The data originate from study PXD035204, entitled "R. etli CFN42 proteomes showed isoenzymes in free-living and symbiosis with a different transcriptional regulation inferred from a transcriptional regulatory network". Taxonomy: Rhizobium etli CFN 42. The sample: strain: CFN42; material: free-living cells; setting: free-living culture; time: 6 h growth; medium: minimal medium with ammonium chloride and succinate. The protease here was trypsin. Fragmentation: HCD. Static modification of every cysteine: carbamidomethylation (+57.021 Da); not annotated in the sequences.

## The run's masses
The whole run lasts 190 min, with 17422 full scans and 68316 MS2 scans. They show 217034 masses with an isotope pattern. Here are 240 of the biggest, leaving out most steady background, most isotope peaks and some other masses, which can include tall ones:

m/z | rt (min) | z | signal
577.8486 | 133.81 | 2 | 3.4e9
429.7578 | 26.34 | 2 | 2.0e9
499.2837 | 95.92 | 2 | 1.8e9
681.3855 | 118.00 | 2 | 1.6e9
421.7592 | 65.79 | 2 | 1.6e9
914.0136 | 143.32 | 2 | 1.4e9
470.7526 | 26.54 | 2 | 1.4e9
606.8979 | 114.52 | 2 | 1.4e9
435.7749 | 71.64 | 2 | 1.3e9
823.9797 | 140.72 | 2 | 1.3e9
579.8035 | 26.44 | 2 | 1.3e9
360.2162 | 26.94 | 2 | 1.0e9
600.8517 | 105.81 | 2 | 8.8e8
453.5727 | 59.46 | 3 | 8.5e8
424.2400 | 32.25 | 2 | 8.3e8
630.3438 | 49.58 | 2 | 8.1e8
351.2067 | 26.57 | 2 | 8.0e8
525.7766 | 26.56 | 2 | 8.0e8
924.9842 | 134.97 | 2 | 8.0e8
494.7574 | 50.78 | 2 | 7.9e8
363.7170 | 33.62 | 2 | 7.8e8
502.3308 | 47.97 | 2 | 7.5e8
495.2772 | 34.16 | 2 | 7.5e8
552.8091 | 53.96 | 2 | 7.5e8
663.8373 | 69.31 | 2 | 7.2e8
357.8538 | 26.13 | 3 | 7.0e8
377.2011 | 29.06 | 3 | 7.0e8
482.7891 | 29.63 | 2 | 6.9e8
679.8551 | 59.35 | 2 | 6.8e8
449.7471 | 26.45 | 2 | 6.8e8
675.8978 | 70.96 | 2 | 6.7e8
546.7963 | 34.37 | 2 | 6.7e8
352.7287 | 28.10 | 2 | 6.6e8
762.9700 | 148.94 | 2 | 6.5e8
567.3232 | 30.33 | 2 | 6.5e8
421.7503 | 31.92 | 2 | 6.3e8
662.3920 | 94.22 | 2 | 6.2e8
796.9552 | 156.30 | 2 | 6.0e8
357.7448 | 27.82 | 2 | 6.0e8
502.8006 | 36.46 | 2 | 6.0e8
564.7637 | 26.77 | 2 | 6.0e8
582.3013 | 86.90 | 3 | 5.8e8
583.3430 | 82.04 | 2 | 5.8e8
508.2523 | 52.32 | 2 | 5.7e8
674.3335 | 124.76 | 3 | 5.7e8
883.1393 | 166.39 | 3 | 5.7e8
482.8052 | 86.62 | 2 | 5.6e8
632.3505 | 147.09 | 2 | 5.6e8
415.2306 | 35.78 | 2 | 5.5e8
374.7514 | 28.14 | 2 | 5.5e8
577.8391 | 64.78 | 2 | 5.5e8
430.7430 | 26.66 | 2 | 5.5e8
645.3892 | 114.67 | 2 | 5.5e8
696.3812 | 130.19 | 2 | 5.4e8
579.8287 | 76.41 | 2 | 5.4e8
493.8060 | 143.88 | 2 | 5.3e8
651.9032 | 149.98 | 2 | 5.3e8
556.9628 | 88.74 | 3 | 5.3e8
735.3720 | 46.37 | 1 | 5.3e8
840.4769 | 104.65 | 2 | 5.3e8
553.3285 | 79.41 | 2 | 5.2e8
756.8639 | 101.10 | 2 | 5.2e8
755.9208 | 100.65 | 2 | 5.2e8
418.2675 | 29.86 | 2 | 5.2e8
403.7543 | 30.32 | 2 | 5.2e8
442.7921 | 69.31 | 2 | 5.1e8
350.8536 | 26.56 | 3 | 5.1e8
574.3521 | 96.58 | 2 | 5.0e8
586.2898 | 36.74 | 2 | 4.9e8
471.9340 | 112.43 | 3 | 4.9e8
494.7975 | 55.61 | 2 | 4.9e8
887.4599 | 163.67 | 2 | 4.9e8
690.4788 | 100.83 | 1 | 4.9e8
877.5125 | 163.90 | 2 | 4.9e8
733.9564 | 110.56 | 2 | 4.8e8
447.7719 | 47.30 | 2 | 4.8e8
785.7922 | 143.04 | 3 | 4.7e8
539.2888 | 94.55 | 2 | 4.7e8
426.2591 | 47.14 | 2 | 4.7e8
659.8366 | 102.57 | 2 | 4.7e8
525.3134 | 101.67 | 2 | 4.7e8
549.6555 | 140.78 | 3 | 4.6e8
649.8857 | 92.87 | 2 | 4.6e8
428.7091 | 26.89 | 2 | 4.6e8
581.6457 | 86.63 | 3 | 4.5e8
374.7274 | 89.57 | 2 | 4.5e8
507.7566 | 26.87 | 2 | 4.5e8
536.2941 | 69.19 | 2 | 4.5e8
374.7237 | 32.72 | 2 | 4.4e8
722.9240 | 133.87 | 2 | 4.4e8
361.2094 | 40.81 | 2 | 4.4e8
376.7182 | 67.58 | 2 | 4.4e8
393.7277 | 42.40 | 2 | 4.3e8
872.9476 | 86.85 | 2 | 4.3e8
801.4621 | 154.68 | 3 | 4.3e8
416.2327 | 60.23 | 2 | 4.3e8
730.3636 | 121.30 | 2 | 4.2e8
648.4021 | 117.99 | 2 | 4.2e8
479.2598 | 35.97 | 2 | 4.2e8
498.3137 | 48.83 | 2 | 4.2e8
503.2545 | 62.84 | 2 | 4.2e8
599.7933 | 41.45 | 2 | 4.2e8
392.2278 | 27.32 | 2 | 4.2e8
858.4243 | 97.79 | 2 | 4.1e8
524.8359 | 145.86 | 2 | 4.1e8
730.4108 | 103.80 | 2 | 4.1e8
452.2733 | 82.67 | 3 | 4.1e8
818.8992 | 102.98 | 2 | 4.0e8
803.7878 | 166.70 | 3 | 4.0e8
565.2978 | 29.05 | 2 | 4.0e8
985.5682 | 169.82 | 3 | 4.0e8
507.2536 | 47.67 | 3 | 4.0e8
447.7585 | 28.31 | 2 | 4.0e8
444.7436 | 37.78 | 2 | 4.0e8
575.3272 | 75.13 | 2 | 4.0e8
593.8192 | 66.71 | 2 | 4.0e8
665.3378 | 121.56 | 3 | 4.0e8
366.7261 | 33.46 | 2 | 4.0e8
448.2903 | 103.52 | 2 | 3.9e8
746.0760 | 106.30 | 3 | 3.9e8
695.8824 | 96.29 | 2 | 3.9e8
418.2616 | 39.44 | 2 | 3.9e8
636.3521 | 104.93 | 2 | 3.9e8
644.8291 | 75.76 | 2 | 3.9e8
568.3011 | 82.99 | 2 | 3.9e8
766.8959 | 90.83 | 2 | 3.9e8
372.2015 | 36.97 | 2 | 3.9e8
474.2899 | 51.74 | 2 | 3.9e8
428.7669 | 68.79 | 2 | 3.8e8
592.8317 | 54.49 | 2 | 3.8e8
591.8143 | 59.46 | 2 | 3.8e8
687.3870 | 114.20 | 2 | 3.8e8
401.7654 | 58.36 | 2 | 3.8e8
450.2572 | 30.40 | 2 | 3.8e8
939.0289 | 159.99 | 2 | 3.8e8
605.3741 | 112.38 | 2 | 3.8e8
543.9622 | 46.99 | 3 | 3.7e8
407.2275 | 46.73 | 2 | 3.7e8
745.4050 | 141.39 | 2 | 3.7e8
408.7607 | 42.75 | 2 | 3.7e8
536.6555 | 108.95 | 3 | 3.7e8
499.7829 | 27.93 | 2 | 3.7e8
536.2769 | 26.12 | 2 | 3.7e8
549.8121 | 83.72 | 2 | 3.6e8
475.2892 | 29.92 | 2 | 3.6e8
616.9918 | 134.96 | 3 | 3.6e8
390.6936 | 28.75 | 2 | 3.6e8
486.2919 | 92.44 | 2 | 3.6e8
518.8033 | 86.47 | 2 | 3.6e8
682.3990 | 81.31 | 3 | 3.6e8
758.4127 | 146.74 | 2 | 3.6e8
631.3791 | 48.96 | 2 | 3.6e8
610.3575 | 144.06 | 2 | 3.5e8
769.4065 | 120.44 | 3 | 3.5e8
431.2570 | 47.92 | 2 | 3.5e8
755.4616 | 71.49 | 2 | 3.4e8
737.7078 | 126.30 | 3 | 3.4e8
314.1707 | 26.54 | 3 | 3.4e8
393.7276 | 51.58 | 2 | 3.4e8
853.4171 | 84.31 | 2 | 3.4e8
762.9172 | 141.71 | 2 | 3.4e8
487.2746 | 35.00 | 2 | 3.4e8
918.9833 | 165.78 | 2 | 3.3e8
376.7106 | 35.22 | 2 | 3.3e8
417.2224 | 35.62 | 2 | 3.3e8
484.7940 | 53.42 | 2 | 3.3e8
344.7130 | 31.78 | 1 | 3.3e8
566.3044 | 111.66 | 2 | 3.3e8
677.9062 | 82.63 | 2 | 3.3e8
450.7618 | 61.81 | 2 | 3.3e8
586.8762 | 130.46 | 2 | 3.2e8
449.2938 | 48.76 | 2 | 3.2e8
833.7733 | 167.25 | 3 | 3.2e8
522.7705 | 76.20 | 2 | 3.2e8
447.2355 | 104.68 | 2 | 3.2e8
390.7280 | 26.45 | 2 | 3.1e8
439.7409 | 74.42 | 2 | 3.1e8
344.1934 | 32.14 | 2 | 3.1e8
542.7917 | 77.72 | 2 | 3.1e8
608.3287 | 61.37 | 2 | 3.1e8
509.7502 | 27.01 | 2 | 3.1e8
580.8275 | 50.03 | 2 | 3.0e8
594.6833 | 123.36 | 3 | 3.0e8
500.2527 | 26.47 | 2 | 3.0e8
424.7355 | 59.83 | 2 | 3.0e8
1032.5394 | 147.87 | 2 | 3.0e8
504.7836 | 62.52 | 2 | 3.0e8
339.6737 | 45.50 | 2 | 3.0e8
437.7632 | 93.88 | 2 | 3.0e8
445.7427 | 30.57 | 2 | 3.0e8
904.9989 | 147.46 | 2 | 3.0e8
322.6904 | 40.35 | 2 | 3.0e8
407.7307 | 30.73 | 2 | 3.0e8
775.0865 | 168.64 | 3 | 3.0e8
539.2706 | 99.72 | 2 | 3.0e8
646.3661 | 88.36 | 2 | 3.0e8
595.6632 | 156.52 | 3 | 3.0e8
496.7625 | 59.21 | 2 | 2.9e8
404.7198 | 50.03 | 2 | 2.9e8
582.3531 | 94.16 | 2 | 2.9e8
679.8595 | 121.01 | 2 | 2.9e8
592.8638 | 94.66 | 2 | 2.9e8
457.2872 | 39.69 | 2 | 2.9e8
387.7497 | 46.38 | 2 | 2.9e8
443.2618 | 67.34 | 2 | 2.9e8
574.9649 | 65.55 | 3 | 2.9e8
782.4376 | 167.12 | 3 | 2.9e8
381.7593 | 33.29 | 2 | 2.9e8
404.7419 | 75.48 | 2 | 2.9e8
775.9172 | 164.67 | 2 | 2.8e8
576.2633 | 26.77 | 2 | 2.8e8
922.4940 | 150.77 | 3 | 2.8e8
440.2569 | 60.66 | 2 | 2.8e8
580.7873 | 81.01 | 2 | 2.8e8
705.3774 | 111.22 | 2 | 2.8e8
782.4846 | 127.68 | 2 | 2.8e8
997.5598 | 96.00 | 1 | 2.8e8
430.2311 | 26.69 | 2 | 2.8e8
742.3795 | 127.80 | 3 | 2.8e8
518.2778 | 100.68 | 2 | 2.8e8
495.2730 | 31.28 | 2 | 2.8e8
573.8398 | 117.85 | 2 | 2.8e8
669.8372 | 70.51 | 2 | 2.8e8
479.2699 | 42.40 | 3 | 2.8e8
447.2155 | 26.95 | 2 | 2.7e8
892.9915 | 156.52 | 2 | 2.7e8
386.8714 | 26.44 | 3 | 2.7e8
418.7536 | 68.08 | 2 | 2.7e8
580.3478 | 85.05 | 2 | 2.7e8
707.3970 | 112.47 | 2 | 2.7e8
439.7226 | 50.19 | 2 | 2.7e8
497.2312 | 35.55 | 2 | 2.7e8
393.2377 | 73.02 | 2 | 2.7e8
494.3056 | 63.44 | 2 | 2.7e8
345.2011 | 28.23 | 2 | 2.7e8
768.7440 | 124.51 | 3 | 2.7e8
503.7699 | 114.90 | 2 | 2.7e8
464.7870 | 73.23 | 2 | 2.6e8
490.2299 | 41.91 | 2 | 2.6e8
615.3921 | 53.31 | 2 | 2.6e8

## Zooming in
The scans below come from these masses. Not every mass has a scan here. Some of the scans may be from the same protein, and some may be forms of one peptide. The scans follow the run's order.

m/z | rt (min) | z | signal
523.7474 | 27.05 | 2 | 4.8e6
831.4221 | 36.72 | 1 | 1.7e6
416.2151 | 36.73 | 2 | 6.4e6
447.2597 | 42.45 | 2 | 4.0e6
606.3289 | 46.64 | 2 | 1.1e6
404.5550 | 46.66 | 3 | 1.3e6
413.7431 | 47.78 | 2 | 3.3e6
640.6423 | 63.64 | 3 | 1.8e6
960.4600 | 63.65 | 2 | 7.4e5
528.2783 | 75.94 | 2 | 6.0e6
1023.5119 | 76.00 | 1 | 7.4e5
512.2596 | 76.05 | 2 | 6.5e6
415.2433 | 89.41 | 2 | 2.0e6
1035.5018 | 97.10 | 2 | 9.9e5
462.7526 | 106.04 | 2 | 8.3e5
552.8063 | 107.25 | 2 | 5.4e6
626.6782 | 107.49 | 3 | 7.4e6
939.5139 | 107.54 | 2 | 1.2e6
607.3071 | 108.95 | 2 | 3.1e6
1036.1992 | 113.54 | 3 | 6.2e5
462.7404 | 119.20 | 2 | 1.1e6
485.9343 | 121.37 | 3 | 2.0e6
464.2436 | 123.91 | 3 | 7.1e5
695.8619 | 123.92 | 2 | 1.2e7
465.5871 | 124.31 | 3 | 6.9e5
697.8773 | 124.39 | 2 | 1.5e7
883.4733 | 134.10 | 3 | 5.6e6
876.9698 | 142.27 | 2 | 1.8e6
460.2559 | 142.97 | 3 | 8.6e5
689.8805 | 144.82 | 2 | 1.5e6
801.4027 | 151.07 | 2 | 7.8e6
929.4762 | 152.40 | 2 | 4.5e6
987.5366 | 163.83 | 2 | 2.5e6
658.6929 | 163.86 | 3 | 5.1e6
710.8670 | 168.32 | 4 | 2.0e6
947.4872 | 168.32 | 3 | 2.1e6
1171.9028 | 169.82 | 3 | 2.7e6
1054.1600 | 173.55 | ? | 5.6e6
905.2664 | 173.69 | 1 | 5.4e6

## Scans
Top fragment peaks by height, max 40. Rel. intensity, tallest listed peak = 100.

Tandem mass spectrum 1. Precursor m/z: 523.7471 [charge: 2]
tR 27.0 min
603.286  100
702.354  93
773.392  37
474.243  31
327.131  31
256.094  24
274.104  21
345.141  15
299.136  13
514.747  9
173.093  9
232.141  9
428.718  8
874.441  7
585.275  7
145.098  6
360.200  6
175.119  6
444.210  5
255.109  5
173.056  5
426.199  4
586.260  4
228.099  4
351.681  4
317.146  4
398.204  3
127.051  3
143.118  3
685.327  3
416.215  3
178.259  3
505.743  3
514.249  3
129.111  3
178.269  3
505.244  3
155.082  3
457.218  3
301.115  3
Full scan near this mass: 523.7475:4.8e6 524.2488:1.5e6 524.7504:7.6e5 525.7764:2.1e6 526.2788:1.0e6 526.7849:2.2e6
Matched peaks: 145.098 internal TA-CO, 155.082 internal TA-H2O, 173.056 b2, 173.093 internal TA, 175.119 y1, 232.141 y2, 256.094 b3-H2O, 274.104 b3, 317.146 a4, 327.131 b4-H2O, 345.141 b4, 351.681 y6²⁺, 360.200 y3, 416.215 a5, 426.199 b5-H2O, 428.718 y8-H2O²⁺, 444.210 b5, 457.218 y4-NH3, 474.243 y4, 514.747 prec-H2O²⁺, 585.275 y5-H2O, 586.260 y5-NH3, 603.286 y5, 685.327 y6-NH3, 702.354 y6, 773.392 y7, 874.441 y8
Likeliest peptide: GDTAVENQGR
Conf.: almost certain, 99%

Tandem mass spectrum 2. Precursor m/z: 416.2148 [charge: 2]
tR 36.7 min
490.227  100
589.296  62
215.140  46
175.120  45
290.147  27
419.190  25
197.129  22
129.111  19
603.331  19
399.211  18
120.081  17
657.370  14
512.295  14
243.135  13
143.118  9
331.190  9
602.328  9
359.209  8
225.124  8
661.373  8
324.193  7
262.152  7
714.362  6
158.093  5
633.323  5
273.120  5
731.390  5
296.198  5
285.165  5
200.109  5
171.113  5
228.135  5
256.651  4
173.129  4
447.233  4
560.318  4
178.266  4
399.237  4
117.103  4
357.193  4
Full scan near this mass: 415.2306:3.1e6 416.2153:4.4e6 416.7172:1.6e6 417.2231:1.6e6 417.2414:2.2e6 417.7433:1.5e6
Matched peaks: 143.118 internal VA-CO, 158.093 y1-NH3, 171.113 internal VA, 175.120 y1, 215.140 a2, 225.124 b2-H2O, 243.135 b2, 273.120 y2-NH3, 290.147 y2, 324.193 b3-H2O, 419.190 y3, 490.227 y4, 589.296 y5
Likeliest peptide: ELVAEDR
Conf.: highly likely, 90%

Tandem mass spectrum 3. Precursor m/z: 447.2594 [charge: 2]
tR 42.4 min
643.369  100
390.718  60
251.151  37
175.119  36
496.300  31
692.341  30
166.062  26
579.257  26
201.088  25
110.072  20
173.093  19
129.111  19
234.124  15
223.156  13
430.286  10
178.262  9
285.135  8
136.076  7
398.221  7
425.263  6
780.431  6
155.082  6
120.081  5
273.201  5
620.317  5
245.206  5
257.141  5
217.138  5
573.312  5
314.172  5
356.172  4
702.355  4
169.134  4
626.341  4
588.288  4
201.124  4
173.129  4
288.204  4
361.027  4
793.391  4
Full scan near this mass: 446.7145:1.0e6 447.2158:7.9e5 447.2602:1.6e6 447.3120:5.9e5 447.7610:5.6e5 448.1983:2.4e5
Matched peaks: 110.072 immonium H, 120.081 immonium F, 175.119 y1, 223.156 a2, 251.151 b2, 257.141 internal HF-CO, 285.135 internal HF, 288.204 y2, 356.172 internal HFA, 390.718 y6²⁺, 398.221 b3, 425.263 y3, 496.300 y4, 626.341 y5-NH3, 643.369 y5, 780.431 y6
Likeliest peptide: IHFAHLR
Conf.: almost certain, 99%

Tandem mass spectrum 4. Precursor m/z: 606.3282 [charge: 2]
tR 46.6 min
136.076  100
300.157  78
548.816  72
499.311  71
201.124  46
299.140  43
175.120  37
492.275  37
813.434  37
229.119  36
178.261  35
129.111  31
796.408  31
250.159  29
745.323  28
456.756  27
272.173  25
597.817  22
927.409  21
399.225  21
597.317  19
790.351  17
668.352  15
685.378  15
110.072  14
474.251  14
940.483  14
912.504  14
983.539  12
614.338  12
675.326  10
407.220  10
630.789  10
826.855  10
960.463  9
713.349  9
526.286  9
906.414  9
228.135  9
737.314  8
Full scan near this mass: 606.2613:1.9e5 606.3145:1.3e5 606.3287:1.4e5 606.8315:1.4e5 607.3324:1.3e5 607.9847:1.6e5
Matched peaks: 175.120 y1, 201.124 a2, 228.135 internal VQ, 229.119 b2, 272.173 y2, 300.157 b3, 399.225 b4, 407.220 y7²⁺, 456.756 y8²⁺, 492.275 y9²⁺, 499.311 y4, 548.816 y10²⁺, 597.817 prec-NH3²⁺, 614.338 y5, 668.352 y6-NH3, 685.378 y6, 713.349 b7, 796.408 y7-NH3, 813.434 y7, 912.504 y8, 940.483 b9, 983.539 y9
Likeliest peptide: DIAVQADARPR
Conf.: almost certain, 99%

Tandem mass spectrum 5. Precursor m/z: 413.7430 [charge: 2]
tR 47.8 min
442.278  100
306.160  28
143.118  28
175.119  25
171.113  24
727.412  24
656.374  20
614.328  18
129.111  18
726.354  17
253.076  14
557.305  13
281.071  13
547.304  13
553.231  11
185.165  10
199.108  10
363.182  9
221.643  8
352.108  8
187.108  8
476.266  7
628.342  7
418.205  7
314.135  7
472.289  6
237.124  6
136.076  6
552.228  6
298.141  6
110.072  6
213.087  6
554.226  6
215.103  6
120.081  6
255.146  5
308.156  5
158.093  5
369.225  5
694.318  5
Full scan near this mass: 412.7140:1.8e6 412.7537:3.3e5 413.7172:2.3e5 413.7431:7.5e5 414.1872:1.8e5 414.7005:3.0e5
Matched peaks: 143.118 a2, 158.093 y1-NH3, 171.113 b2, 175.119 y1, 187.108 internal VD-CO, 213.087 internal DP, 215.103 internal VD, 221.643 y4²⁺, 442.278 y4, 557.305 y5, 656.374 y6, 727.412 y7
Likeliest peptide: VAVDPAVR
Conf.: almost certain, 99%

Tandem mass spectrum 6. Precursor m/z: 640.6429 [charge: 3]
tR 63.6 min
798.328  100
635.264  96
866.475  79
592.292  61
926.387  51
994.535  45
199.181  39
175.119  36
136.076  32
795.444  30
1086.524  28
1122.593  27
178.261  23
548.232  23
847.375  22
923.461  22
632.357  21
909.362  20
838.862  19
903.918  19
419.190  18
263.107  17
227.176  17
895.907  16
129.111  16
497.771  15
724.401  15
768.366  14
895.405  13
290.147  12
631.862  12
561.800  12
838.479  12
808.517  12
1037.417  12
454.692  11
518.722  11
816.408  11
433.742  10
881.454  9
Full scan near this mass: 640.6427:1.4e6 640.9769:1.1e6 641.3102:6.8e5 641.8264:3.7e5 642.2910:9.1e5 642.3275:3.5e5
Matched peaks: 136.076 immonium Y, 175.119 y1, 199.181 a2, 227.176 b2, 290.147 y2, 419.190 y3, 433.742 b8²⁺, 454.692 y7-H2O²⁺, 497.771 b9²⁺, 518.722 y8-H2O²⁺, 548.232 y4, 561.800 b10²⁺, 635.264 y5, 724.401 b6, 795.444 b7, 798.328 y6, 838.479 a8, 838.862 y14-NH3²⁺, 847.375 y14²⁺, 866.475 b8, 895.405 y15-NH3²⁺, 895.907 y15-NH3²⁺ M+1, 903.918 y15²⁺, 909.362 y7-NH3, 926.387 y7, 994.535 b9, 1037.417 y8-NH3, 1122.593 b10
Likeliest peptide: ILERPDAAQQYSEEDR
Conf.: almost certain, 99%

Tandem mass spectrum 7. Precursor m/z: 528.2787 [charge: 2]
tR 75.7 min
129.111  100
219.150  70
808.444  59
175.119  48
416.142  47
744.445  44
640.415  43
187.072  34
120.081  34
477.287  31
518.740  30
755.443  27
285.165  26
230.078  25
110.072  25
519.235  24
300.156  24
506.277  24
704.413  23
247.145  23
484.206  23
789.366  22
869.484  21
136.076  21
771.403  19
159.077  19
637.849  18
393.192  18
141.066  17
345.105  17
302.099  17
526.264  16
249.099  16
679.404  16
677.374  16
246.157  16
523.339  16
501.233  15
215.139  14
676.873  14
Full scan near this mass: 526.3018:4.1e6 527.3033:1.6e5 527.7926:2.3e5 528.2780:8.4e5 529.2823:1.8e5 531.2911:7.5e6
Matched peaks: 159.077 a2, 175.119 y1, 187.072 b2, 246.157 y2, 345.105 internal DND, 416.142 b4, 640.415 y6, 755.443 y7, 869.484 y8
Likeliest peptide: ADNDLPAIAR
Conf.: almost certain, 99%

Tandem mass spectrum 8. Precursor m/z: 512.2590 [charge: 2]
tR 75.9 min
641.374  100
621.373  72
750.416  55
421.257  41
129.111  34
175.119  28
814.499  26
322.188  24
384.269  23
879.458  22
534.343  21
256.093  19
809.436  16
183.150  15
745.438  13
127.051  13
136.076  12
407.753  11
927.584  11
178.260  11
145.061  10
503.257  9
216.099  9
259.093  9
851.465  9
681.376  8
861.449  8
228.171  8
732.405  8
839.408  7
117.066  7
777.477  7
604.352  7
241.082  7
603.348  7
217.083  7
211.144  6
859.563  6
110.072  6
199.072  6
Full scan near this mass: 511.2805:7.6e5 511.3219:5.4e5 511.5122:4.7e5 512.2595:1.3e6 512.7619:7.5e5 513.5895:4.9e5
Matched peaks: 117.066 a2, 127.051 b2-H2O, 145.061 b2, 175.119 y1, 199.072 internal SE-H2O, 217.083 internal SE, 241.082 internal EE-H2O, 256.093 b3-H2O, 259.093 internal EE, 322.188 y2, 421.257 y3, 503.257 prec-H2O²⁺, 534.343 y4, 604.352 y5-NH3, 621.373 y5, 732.405 y6-H2O, 750.416 y6, 861.449 y7-H2O, 879.458 y7
Likeliest peptide: GSEESIVFR
Conf.: almost certain, 99%

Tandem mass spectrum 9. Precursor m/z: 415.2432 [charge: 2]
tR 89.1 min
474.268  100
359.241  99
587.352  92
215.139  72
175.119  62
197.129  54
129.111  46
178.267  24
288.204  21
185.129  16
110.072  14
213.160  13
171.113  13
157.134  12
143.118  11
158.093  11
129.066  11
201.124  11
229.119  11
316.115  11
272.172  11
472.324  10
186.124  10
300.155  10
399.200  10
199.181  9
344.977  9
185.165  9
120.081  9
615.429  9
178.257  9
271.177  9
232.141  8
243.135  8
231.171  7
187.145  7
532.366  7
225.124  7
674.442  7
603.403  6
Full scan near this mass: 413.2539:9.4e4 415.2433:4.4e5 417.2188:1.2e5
Matched peaks: 157.134 internal AI-CO, 158.093 y1-NH3, 175.119 y1, 185.129 internal AI, 201.124 internal LD-CO, 215.139 a2, 225.124 b2-H2O, 229.119 internal LD, 243.135 b2, 271.177 y2-NH3, 288.204 y2, 300.155 internal LDA, 359.241 y3, 474.268 y4, 587.352 y5
Likeliest peptide: EILDAIR
Conf.: almost certain, 99%

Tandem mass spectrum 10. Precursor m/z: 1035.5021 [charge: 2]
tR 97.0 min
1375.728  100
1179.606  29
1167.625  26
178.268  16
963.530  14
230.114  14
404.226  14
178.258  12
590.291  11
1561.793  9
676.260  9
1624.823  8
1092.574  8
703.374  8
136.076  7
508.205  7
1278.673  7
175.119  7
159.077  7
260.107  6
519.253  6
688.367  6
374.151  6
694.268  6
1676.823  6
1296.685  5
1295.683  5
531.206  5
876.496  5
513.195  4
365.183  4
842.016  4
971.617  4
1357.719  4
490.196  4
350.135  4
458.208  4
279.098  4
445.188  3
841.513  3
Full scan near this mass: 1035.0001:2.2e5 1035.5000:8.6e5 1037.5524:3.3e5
Matched peaks: 175.119 y1, 260.107 b2, 374.151 b3, 445.188 b4, 1167.625 y10, 1295.683 y11, 1296.685 y11 M+1, 1624.823 y14
Likeliest peptide: MQNAPTMQPNQNAQNILR via the M+1 peak
Conf.: highly likely, 85%
Alternatives: something else, less likely, 15%

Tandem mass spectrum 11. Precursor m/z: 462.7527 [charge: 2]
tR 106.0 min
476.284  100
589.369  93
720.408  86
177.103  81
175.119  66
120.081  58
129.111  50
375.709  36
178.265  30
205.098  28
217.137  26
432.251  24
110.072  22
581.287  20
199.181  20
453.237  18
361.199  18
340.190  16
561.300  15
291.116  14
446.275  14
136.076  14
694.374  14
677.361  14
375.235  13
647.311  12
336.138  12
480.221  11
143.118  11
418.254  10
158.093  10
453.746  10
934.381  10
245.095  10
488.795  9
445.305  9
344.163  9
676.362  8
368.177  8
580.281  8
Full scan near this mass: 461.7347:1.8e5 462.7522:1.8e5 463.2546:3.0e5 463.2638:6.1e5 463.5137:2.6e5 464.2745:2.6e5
Matched peaks: 120.081 immonium F, 158.093 y1-NH3, 175.119 y1, 177.103 a2, 205.098 b2, 336.138 b3, 375.235 y3, 453.746 prec-H2O²⁺, 476.284 y4, 589.369 y5, 720.408 y6
Likeliest peptide: GFMITSIR
Conf.: almost certain, 99%

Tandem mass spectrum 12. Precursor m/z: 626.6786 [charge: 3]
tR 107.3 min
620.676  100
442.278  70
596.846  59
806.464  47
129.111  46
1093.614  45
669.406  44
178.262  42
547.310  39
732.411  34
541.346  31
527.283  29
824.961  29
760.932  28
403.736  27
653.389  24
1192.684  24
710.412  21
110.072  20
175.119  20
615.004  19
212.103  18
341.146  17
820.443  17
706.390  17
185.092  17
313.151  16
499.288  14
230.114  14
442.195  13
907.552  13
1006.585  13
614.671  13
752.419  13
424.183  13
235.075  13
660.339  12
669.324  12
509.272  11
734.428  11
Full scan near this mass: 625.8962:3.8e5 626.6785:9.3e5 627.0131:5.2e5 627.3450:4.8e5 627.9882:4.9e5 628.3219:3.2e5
Matched peaks: 110.072 immonium H, 175.119 y1, 212.103 b2-H2O, 230.114 b2, 341.146 b4-NH3, 403.736 y7²⁺, 442.195 b5-NH3, 442.278 y4, 541.346 y5, 547.310 y10²⁺, 596.846 y11²⁺, 620.676 prec-H2O³⁺, 653.389 y12²⁺, 660.339 b13-H2O²⁺, 669.324 b7-NH3, 669.406 y6, 710.412 y13²⁺, 752.419 y14-NH3²⁺, 760.932 y14²⁺, 806.464 y7, 824.961 y16²⁺, 1006.585 y9, 1093.614 y10, 1192.684 y11
Likeliest peptide: QTGATNIVSSLHQVPIGR
Conf.: almost certain, 99%

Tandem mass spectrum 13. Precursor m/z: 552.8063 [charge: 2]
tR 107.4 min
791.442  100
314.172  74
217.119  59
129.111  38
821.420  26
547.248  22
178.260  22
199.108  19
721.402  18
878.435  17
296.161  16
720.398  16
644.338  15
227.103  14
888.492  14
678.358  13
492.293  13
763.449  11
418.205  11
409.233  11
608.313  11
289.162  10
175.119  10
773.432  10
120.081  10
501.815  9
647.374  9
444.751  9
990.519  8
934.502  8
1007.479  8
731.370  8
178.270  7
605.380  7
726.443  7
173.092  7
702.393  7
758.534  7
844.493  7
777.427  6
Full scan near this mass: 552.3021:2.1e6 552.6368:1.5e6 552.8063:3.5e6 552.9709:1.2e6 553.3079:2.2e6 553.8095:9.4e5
Matched peaks: 199.108 y2-H2O, 217.119 y2, 296.161 y3-H2O, 314.172 y3, 444.751 b9²⁺, 492.293 b5, 605.380 b6, 702.393 b7-H2O, 720.398 b7, 763.449 a8, 773.432 b8-H2O, 791.442 b8, 821.420 y8, 888.492 b9, 934.502 y9
Likeliest peptide: GILHALDAPPT
Conf.: almost certain, 99%

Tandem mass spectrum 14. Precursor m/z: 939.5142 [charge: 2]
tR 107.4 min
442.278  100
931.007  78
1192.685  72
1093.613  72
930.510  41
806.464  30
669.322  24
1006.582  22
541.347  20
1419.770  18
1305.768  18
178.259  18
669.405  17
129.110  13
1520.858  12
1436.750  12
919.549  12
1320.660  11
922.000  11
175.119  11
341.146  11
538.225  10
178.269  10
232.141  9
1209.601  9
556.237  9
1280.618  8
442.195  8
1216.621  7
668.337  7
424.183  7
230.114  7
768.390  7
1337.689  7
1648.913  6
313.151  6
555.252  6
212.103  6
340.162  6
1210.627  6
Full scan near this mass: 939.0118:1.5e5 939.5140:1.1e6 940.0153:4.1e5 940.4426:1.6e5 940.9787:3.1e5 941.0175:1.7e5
Same neutral mass as scan 12, at another charge and at about the same time. The peaks in common include scan 12's y1, y4, y5, y6, y7, y9, y10 and y11.
Matched peaks: 175.119 y1, 212.103 b2-H2O, 230.114 b2, 232.141 y2, 340.162 b4-H2O, 341.146 b4-NH3, 442.195 b5-NH3, 442.278 y4, 541.347 y5, 555.252 b6-H2O, 556.237 b6-NH3, 668.337 b7-H2O, 669.322 b7-NH3, 669.405 y6, 768.390 b8-NH3, 806.464 y7, 919.549 y8, 930.510 prec-H2O²⁺, 931.007 prec-NH3²⁺, 1006.582 y9, 1093.613 y10, 1192.685 y11, 1305.768 y12, 1320.660 b13-NH3, 1337.689 b13, 1436.750 b14, 1520.858 y14, 1648.913 y16
Likeliest peptide: QTGATNIVSSLHQVPIGR
Conf.: almost certain, 99%

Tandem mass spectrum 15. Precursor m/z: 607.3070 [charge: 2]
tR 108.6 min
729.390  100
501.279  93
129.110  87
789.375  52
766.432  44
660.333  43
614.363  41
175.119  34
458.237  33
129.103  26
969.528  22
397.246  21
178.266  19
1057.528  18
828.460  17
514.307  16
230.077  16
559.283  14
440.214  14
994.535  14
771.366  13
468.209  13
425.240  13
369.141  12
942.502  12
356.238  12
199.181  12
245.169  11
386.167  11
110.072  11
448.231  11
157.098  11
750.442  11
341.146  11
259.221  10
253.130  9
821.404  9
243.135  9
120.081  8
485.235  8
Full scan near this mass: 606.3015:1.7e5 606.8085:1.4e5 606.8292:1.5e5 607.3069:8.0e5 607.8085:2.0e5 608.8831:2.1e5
Matched peaks: 175.119 y1, 397.246 a4, 425.240 b4, 458.237 y4, 559.283 y5, 660.333 y6, 771.366 y7-H2O, 789.375 y7
Likeliest peptide: (-17.03)-QSLIETTPADR
Conf.: almost certain, 99%

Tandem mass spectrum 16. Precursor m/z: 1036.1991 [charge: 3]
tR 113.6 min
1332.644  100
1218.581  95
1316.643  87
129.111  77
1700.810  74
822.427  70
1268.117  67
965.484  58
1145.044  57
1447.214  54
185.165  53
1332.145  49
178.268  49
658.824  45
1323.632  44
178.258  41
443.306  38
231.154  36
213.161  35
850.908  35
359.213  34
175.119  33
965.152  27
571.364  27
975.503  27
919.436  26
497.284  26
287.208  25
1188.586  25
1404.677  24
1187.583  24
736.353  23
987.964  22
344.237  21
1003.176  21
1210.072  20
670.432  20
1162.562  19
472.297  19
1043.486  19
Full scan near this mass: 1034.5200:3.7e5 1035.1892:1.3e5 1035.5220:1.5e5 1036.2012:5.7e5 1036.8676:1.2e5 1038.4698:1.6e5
Matched peaks: none made
Likeliest peptide: not identified

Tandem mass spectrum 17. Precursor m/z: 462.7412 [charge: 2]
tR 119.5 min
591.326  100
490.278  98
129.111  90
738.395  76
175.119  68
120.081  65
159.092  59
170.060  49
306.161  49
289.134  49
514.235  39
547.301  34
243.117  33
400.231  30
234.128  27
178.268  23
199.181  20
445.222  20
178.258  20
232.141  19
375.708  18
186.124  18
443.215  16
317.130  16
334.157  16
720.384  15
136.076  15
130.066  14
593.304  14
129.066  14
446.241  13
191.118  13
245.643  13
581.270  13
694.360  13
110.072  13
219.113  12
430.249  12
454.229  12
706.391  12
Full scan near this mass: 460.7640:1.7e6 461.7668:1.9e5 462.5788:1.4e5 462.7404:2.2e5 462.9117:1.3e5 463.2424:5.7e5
Matched peaks: 120.081 immonium F, 159.092 immonium W, 175.119 y1, 191.118 internal AF-CO, 219.113 internal AF, 245.643 y4²⁺, 306.161 a2, 334.157 b2, 454.229 prec-NH3²⁺, 490.278 y4, 591.326 y5, 720.384 y6-H2O, 738.395 y6
Likeliest peptide: WFTPAFR
Conf.: almost certain, 98%

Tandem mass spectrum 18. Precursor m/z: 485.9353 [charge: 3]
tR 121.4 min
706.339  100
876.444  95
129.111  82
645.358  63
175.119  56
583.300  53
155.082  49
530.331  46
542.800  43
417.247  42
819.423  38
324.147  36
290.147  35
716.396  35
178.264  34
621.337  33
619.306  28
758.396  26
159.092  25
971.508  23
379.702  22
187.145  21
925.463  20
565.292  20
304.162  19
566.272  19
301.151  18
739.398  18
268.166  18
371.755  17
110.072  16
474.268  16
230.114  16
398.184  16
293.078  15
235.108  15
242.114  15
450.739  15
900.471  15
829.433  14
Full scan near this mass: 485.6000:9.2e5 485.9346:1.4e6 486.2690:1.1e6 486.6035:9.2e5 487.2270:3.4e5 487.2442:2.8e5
Matched peaks: none made
Likeliest peptide: not identified
Some peaks fit a peptide that may have been co-isolated: ASTLIAAAHFIADR (3+, m/z 486.27): 175.119 y1, 290.147 y2, 474.268 y4, 621.337 y5, 758.396 y6, 829.433 y7, 900.471 y8, 971.508 y9

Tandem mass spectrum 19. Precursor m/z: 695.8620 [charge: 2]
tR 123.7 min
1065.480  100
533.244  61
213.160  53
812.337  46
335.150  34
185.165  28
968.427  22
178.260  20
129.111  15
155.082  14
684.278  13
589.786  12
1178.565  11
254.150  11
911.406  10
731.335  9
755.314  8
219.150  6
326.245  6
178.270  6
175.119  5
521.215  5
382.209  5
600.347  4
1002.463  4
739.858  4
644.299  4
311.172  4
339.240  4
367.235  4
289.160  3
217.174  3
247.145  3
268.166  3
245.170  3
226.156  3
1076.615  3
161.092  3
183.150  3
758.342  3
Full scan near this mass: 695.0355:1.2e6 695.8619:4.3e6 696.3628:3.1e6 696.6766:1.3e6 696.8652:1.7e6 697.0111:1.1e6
Matched peaks: 155.082 internal PG, 175.119 y1, 185.165 a2, 213.160 b2, 254.150 internal PGV, 268.166 internal LPG, 311.172 internal PGVG, 326.245 b3, 335.150 y2, 367.235 internal VLPG, 382.209 internal PGVGA, 521.215 y4, 533.244 y10²⁺, 589.786 y11²⁺, 684.278 y5, 755.314 y6, 812.337 y7, 911.406 y8, 968.427 y9, 1065.480 y10, 1178.565 y11
Likeliest peptide: IVLPGVGAYADCR
Conf.: almost certain, 99%

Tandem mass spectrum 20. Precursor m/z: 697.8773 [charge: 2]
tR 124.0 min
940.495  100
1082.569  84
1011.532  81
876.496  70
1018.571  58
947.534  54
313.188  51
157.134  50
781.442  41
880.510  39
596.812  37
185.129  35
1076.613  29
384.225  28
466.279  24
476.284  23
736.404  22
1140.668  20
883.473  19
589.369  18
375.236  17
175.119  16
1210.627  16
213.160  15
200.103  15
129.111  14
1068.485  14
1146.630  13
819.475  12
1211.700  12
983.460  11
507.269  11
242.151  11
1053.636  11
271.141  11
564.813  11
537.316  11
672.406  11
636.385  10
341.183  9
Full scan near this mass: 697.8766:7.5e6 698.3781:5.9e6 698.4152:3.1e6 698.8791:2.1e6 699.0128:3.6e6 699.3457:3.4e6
Relative to scan 11, this peptide measures about 470.25 Da heavier. Recurring here: scan 11's y1, y3, y4 and y5.
Matched peaks: 157.134 a2, 175.119 y1, 185.129 b2, 200.103 internal QA, 242.151 internal LQ, 271.141 internal QAA, 313.188 b3, 375.236 y3, 384.225 b4, 476.284 y4, 589.369 y5, 596.812 y11-H2O²⁺, 672.406 y6-CH4SO, 736.404 y6, 819.475 y7-CH4SO, 876.496 y8-CH4SO, 883.473 y7, 940.495 y8, 947.534 y9-CH4SO, 1011.532 y9, 1018.571 y10-CH4SO, 1082.569 y10, 1146.630 y11-CH4SO, 1210.627 y11
Likeliest peptide: ALQAAGFM(+15.99)ITSIR
Conf.: almost certain, 99%

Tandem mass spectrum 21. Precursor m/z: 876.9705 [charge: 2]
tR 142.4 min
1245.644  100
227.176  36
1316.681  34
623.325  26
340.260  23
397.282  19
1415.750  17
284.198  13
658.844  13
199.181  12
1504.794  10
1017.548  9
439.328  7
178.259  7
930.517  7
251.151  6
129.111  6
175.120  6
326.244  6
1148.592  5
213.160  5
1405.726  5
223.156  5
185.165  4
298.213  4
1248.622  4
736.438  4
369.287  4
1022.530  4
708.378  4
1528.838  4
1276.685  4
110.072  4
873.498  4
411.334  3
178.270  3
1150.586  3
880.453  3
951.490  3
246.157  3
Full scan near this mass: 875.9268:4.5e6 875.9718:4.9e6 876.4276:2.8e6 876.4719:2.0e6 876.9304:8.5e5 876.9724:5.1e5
Matched peaks: none made
Likeliest peptide: no confident match

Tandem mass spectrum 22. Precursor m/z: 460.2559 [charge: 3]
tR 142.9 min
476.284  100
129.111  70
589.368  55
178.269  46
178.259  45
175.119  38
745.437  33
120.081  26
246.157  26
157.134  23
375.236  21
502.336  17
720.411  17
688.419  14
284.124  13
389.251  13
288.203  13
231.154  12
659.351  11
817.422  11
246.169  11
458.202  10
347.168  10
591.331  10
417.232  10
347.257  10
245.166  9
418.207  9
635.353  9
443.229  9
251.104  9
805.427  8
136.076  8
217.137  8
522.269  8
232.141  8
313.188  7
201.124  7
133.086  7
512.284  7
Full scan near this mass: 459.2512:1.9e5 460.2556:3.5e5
Against scan 20, this peptide measures about 15.99 Da lighter. Shared peaks include that scan's b3, y1, y3, y4 and y5. Shifted by that mass: scan 20's y6 to 720.411.
Matched peaks: 120.081 immonium F, 157.134 a2, 175.119 y1, 201.124 internal SI, 288.203 y2, 313.188 b3, 375.236 y3, 476.284 y4, 512.284 b6, 589.368 y5, 659.351 b7, 720.411 y6
Likeliest peptide: ALQAAGFMITSIR
Conf.: almost certain, 99%

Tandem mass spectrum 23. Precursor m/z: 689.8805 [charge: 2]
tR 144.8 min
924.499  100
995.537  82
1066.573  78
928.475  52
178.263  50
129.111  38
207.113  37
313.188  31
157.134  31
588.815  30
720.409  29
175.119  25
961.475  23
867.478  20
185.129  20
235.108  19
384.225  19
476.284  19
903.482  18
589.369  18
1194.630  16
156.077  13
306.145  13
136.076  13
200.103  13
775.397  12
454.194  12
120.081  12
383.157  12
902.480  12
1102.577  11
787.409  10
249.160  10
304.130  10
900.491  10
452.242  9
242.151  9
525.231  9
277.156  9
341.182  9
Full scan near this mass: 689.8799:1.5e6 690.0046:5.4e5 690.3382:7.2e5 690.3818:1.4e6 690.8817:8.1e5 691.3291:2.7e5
Same neutral mass as scan 22, in a different charge state, but 2 min later. Shared peaks include scan 22's b3, y1, y4, y5 and y6.
Matched peaks: 120.081 immonium F, 157.134 a2, 175.119 y1, 185.129 b2, 200.103 internal QA, 242.151 internal LQ, 313.188 b3, 384.225 b4, 476.284 y4, 588.815 y11-H2O²⁺, 589.369 y5, 720.409 y6, 867.478 y7, 903.482 b9, 924.499 y8, 995.537 y9, 1066.573 y10, 1194.630 y11
Likeliest peptide: ALQAAGFMITSIR
Conf.: almost certain, 99%

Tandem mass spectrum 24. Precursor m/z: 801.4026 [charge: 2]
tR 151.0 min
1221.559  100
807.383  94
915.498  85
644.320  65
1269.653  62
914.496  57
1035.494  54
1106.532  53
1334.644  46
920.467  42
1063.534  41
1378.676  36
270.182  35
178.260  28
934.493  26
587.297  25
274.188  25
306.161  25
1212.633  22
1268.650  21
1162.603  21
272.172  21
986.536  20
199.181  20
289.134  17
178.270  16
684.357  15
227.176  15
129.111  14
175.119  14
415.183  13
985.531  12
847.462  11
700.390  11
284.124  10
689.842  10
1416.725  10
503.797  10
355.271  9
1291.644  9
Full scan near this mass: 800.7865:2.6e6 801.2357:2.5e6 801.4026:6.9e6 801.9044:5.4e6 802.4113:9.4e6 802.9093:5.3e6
Matched peaks: 175.119 y1, 274.188 y2, 306.161 a2, 914.496 y8, 985.531 y9, 1268.650 y12
Likeliest peptide: WFGPEAPVTLDDVR
Conf.: highly likely, 85%
Alternatives: something else, less likely, 15%

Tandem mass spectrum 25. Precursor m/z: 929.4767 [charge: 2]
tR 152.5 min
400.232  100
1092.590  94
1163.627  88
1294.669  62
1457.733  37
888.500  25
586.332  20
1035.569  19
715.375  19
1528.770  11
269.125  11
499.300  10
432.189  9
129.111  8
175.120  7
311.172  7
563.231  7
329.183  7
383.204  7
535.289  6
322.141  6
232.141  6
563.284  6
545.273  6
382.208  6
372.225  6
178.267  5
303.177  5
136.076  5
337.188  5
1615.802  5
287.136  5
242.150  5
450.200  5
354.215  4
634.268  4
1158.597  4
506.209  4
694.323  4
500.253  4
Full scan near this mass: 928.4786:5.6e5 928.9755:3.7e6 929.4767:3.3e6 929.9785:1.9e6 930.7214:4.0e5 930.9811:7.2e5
Matched peaks: none made
Likeliest peptide: no peptide assigned

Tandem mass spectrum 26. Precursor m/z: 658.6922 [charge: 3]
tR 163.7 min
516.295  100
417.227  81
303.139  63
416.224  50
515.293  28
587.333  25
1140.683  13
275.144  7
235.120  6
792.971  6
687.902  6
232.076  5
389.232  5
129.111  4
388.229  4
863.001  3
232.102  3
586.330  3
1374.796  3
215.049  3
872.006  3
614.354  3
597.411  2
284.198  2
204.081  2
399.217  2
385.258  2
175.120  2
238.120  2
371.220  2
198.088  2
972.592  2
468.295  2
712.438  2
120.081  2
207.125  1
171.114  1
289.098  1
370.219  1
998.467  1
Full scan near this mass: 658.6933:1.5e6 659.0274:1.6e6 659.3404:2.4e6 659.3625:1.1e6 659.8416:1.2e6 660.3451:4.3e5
Matched peaks: 120.081 immonium F, 175.120 y1, 204.081 a2, 232.076 b2, 289.098 b3, 385.258 y3, 597.411 y5, 687.902 y12²⁺, 712.438 y6, 792.971 y14²⁺, 863.001 y16-H2O²⁺, 872.006 y16²⁺, 972.592 y8, 1140.683 y10, 1374.796 y12
Likeliest peptide: ACGTPLPHPAFLDLVPIR
Conf.: highly likely, 90%

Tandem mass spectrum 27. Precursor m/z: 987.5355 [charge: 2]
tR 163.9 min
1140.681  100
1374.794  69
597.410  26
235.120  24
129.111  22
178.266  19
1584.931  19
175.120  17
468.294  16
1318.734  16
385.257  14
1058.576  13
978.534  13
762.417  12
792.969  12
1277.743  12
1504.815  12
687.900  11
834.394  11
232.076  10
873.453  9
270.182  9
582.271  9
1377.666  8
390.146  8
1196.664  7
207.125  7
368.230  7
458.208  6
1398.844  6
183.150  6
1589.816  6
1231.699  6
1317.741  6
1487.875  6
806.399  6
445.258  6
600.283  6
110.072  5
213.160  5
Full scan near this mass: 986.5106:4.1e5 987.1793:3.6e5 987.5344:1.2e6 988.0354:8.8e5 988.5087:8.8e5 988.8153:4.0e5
The same neutral mass as scan 26, in a different charge state and at about the same time. Recurring here: scan 26's b2, y1, y3, y5, y10, y12, y12²⁺ and y14²⁺.
Matched peaks: 110.072 immonium H, 175.120 y1, 207.125 internal PH-CO, 213.160 internal LV, 232.076 b2, 235.120 internal PH, 368.230 y3-NH3, 385.257 y3, 390.146 b4, 445.258 internal PLPH, 582.271 b6-H2O, 597.410 y5, 600.283 b6, 687.900 y12²⁺, 792.969 y14²⁺, 806.399 a8, 834.394 b8, 978.534 prec-H2O²⁺, 1140.681 y10, 1277.743 y11, 1374.794 y12, 1377.666 b13, 1487.875 y13, 1584.931 y14, 1589.816 b15
Likeliest peptide: ACGTPLPHPAFLDLVPIR
Conf.: almost certain, 99%

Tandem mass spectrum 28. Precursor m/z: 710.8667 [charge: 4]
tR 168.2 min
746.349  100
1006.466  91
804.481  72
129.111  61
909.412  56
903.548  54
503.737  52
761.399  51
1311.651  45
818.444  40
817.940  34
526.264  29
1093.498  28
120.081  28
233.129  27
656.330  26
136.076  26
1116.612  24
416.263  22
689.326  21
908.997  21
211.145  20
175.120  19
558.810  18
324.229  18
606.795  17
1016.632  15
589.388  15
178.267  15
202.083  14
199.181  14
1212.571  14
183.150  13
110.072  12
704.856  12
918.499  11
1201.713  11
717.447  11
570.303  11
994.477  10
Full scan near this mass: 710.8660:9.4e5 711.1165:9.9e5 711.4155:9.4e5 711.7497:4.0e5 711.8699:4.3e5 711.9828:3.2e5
Matched peaks: 110.072 immonium H, 120.081 immonium F, 136.076 immonium Y, 175.120 y1, 183.150 internal PL-CO, 211.145 internal PL, 324.229 internal PLL, 503.737 y8²⁺, 526.264 y4, 606.795 b11²⁺, 656.330 b12²⁺, 689.326 y5, 704.856 b13²⁺, 746.349 y6, 761.399 b14²⁺, 817.940 b15²⁺, 818.444 b15²⁺ M+1, 908.997 b17-H2O²⁺, 909.412 y7, 1006.466 y8, 1093.498 y9, 1311.651 b12
Likeliest peptide: FGIADVTAHYHVPLLLSPYGYSTYR
Conf.: about even, 50%
Alternatives: FGIADVTAHYHVPLLISPYGYSTYR, about even, 50%

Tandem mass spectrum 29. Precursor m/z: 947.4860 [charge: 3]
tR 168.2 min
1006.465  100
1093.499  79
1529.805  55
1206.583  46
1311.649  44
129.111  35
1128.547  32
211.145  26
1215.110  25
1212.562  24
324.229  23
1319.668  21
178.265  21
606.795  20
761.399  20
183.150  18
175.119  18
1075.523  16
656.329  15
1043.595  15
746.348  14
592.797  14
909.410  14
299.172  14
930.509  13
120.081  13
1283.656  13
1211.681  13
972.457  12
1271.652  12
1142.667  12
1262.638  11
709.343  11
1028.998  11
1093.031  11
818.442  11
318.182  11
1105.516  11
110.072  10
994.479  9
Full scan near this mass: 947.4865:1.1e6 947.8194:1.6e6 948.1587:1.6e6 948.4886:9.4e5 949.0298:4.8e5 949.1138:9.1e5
Matched peaks: 110.072 immonium H, 120.081 immonium F, 175.119 y1, 183.150 internal PL-CO, 211.145 internal PL, 318.182 b3, 324.229 internal PLL, 606.795 b11²⁺, 656.329 b12²⁺, 746.348 y6, 761.399 b14²⁺, 909.410 y7, 1006.465 y8, 1075.523 b10, 1093.499 y9, 1206.583 y10, 1283.656 a12, 1311.649 b12, 1319.668 y11, 1529.805 y13
Likeliest peptide: FGIADVTAHYHVPLLLSPYGYSTYR
Conf.: about even, 45%
Alternatives: FGIADVTAHYHVPLLISPYGYSTYR, about even, 45%

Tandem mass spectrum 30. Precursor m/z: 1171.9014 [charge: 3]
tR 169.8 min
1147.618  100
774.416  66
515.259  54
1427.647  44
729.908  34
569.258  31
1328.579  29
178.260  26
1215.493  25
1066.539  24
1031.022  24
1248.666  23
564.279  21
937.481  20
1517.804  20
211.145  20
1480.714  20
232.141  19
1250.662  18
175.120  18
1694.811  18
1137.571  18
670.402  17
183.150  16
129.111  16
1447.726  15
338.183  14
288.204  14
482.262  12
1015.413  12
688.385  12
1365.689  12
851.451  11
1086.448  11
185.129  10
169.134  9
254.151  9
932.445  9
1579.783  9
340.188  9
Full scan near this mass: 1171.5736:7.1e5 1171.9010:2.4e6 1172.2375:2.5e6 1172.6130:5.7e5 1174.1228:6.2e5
Matched peaks: 175.120 y1, 183.150 internal PL-CO, 211.145 internal PL, 338.183 y2, 340.188 internal PLE, 564.279 y4, 569.258 internal PLEND, 774.416 y6, 937.481 y7, 1015.413 b9, 1086.448 b10, 1147.618 y9, 1215.493 b11, 1248.666 y10, 1328.579 b12, 1427.647 b13, 1517.804 y13
Likeliest peptide: DDYGVQEAHAEIVPLENDPTATPLYPLPEYR via the M+1 peak
Conf.: highly likely, 90%

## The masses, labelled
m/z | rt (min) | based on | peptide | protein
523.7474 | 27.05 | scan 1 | GDTAVENQGR | Hypothetical conserved protein (Q2K3P0)
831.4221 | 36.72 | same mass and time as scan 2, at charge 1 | ELVAEDR | uxuAb
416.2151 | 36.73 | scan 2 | ELVAEDR | uxuAb
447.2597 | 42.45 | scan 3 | IHFAHLR | uxuAb
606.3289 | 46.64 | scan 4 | DIAVQADARPR | Hypothetical conserved protein (Q2K3P0)
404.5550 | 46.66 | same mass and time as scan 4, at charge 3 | DIAVQADARPR | Hypothetical conserved protein (Q2K3P0)
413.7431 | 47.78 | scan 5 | VAVDPAVR | Hypothetical conserved protein (Q2K3P0)
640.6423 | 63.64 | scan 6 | ILERPDAAQQYSEEDR | uxuAb
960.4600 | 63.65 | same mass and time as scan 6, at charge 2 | ILERPDAAQQYSEEDR | uxuAb
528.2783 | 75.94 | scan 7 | ADNDLPAIAR | uxuAb
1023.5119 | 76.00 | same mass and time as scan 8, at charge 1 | GSEESIVFR | uxuAb
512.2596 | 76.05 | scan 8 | GSEESIVFR | uxuAb
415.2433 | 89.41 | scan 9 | EILDAIR | Hypothetical conserved protein (Q2K3P0)
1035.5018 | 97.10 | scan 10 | MQNAPTMQPNQNAQNILR via the M+1 peak | Hypothetical conserved protein (Q2K3P0)
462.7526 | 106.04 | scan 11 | GFMITSIR | rpsK
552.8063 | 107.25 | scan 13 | GILHALDAPPT | uxuAb
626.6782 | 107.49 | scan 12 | QTGATNIVSSLHQVPIGR | uxuAb
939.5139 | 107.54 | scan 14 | QTGATNIVSSLHQVPIGR | uxuAb
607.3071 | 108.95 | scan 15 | (-17.03)-QSLIETTPADR | uxuAb
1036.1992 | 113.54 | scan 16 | unknown | -
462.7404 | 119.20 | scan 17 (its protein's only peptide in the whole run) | WFTPAFR | pcaD (rests on one peptide)
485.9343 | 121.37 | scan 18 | unknown | -
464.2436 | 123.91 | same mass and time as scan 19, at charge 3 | IVLPGVGAYADCR | hisH
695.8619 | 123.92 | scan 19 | IVLPGVGAYADCR | hisH
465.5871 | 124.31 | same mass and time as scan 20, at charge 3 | ALQAAGFM(+15.99)ITSIR | rpsK
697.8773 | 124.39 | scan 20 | ALQAAGFM(+15.99)ITSIR | rpsK
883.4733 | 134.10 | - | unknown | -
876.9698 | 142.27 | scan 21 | unknown | -
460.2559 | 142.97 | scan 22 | ALQAAGFMITSIR | rpsK
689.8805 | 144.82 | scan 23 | ALQAAGFMITSIR | rpsK
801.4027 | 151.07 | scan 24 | WFGPEAPVTLDDVR | uxuAb
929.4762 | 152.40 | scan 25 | unknown | -
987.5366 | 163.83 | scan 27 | ACGTPLPHPAFLDLVPIR | 5-hydroxyisourate hydrolase (A0AAN1BHD3)
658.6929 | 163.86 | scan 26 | ACGTPLPHPAFLDLVPIR | 5-hydroxyisourate hydrolase (A0AAN1BHD3)
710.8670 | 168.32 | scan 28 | FGIADVTAHYHVPLLLSPYGYSTYR (I or L uncertain) | 5-hydroxyisourate hydrolase (A0AAN1BHD3)
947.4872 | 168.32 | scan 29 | FGIADVTAHYHVPLLLSPYGYSTYR (I or L uncertain) | 5-hydroxyisourate hydrolase (A0AAN1BHD3)
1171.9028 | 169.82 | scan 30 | DDYGVQEAHAEIVPLENDPTATPLYPLPEYR via the M+1 peak | Hypothetical conserved protein (Q2K3P0)
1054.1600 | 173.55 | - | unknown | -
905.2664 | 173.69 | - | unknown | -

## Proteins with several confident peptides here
- Scans 1, 4, 5, 9, 10 and 30: 6 peptides of Hypothetical conserved protein (RHE_CH03798, Q2K3P0). These scans cover residues 196-203, 263-273, 349-379, 569-586, 777-786 and 857-863 of its 886 residues.
- Scans 2, 3, 6, 7, 8, 12, 13, 14, 15 and 24: 9 peptides of Mannonate dehydratase (uxuAb, Q2K1T3). These scans cover residues 7-38, 49-59, 145-160, 285-294, 300-306, 335-341, 344-352 and 385-395 of its 395 residues.
- Scans 11, 20, 22 and 23: 2 peptides of Small ribosomal subunit protein uS11 (rpsK, Q2K9J3). These scans cover residues 99-111 of its 129 residues.
- Scans 26, 27, 28 and 29: 2 peptides of 5-hydroxyisourate hydrolase (NXC12_CH03258, A0AAN1BHD3). These scans cover residues 74-116 of its 118 residues.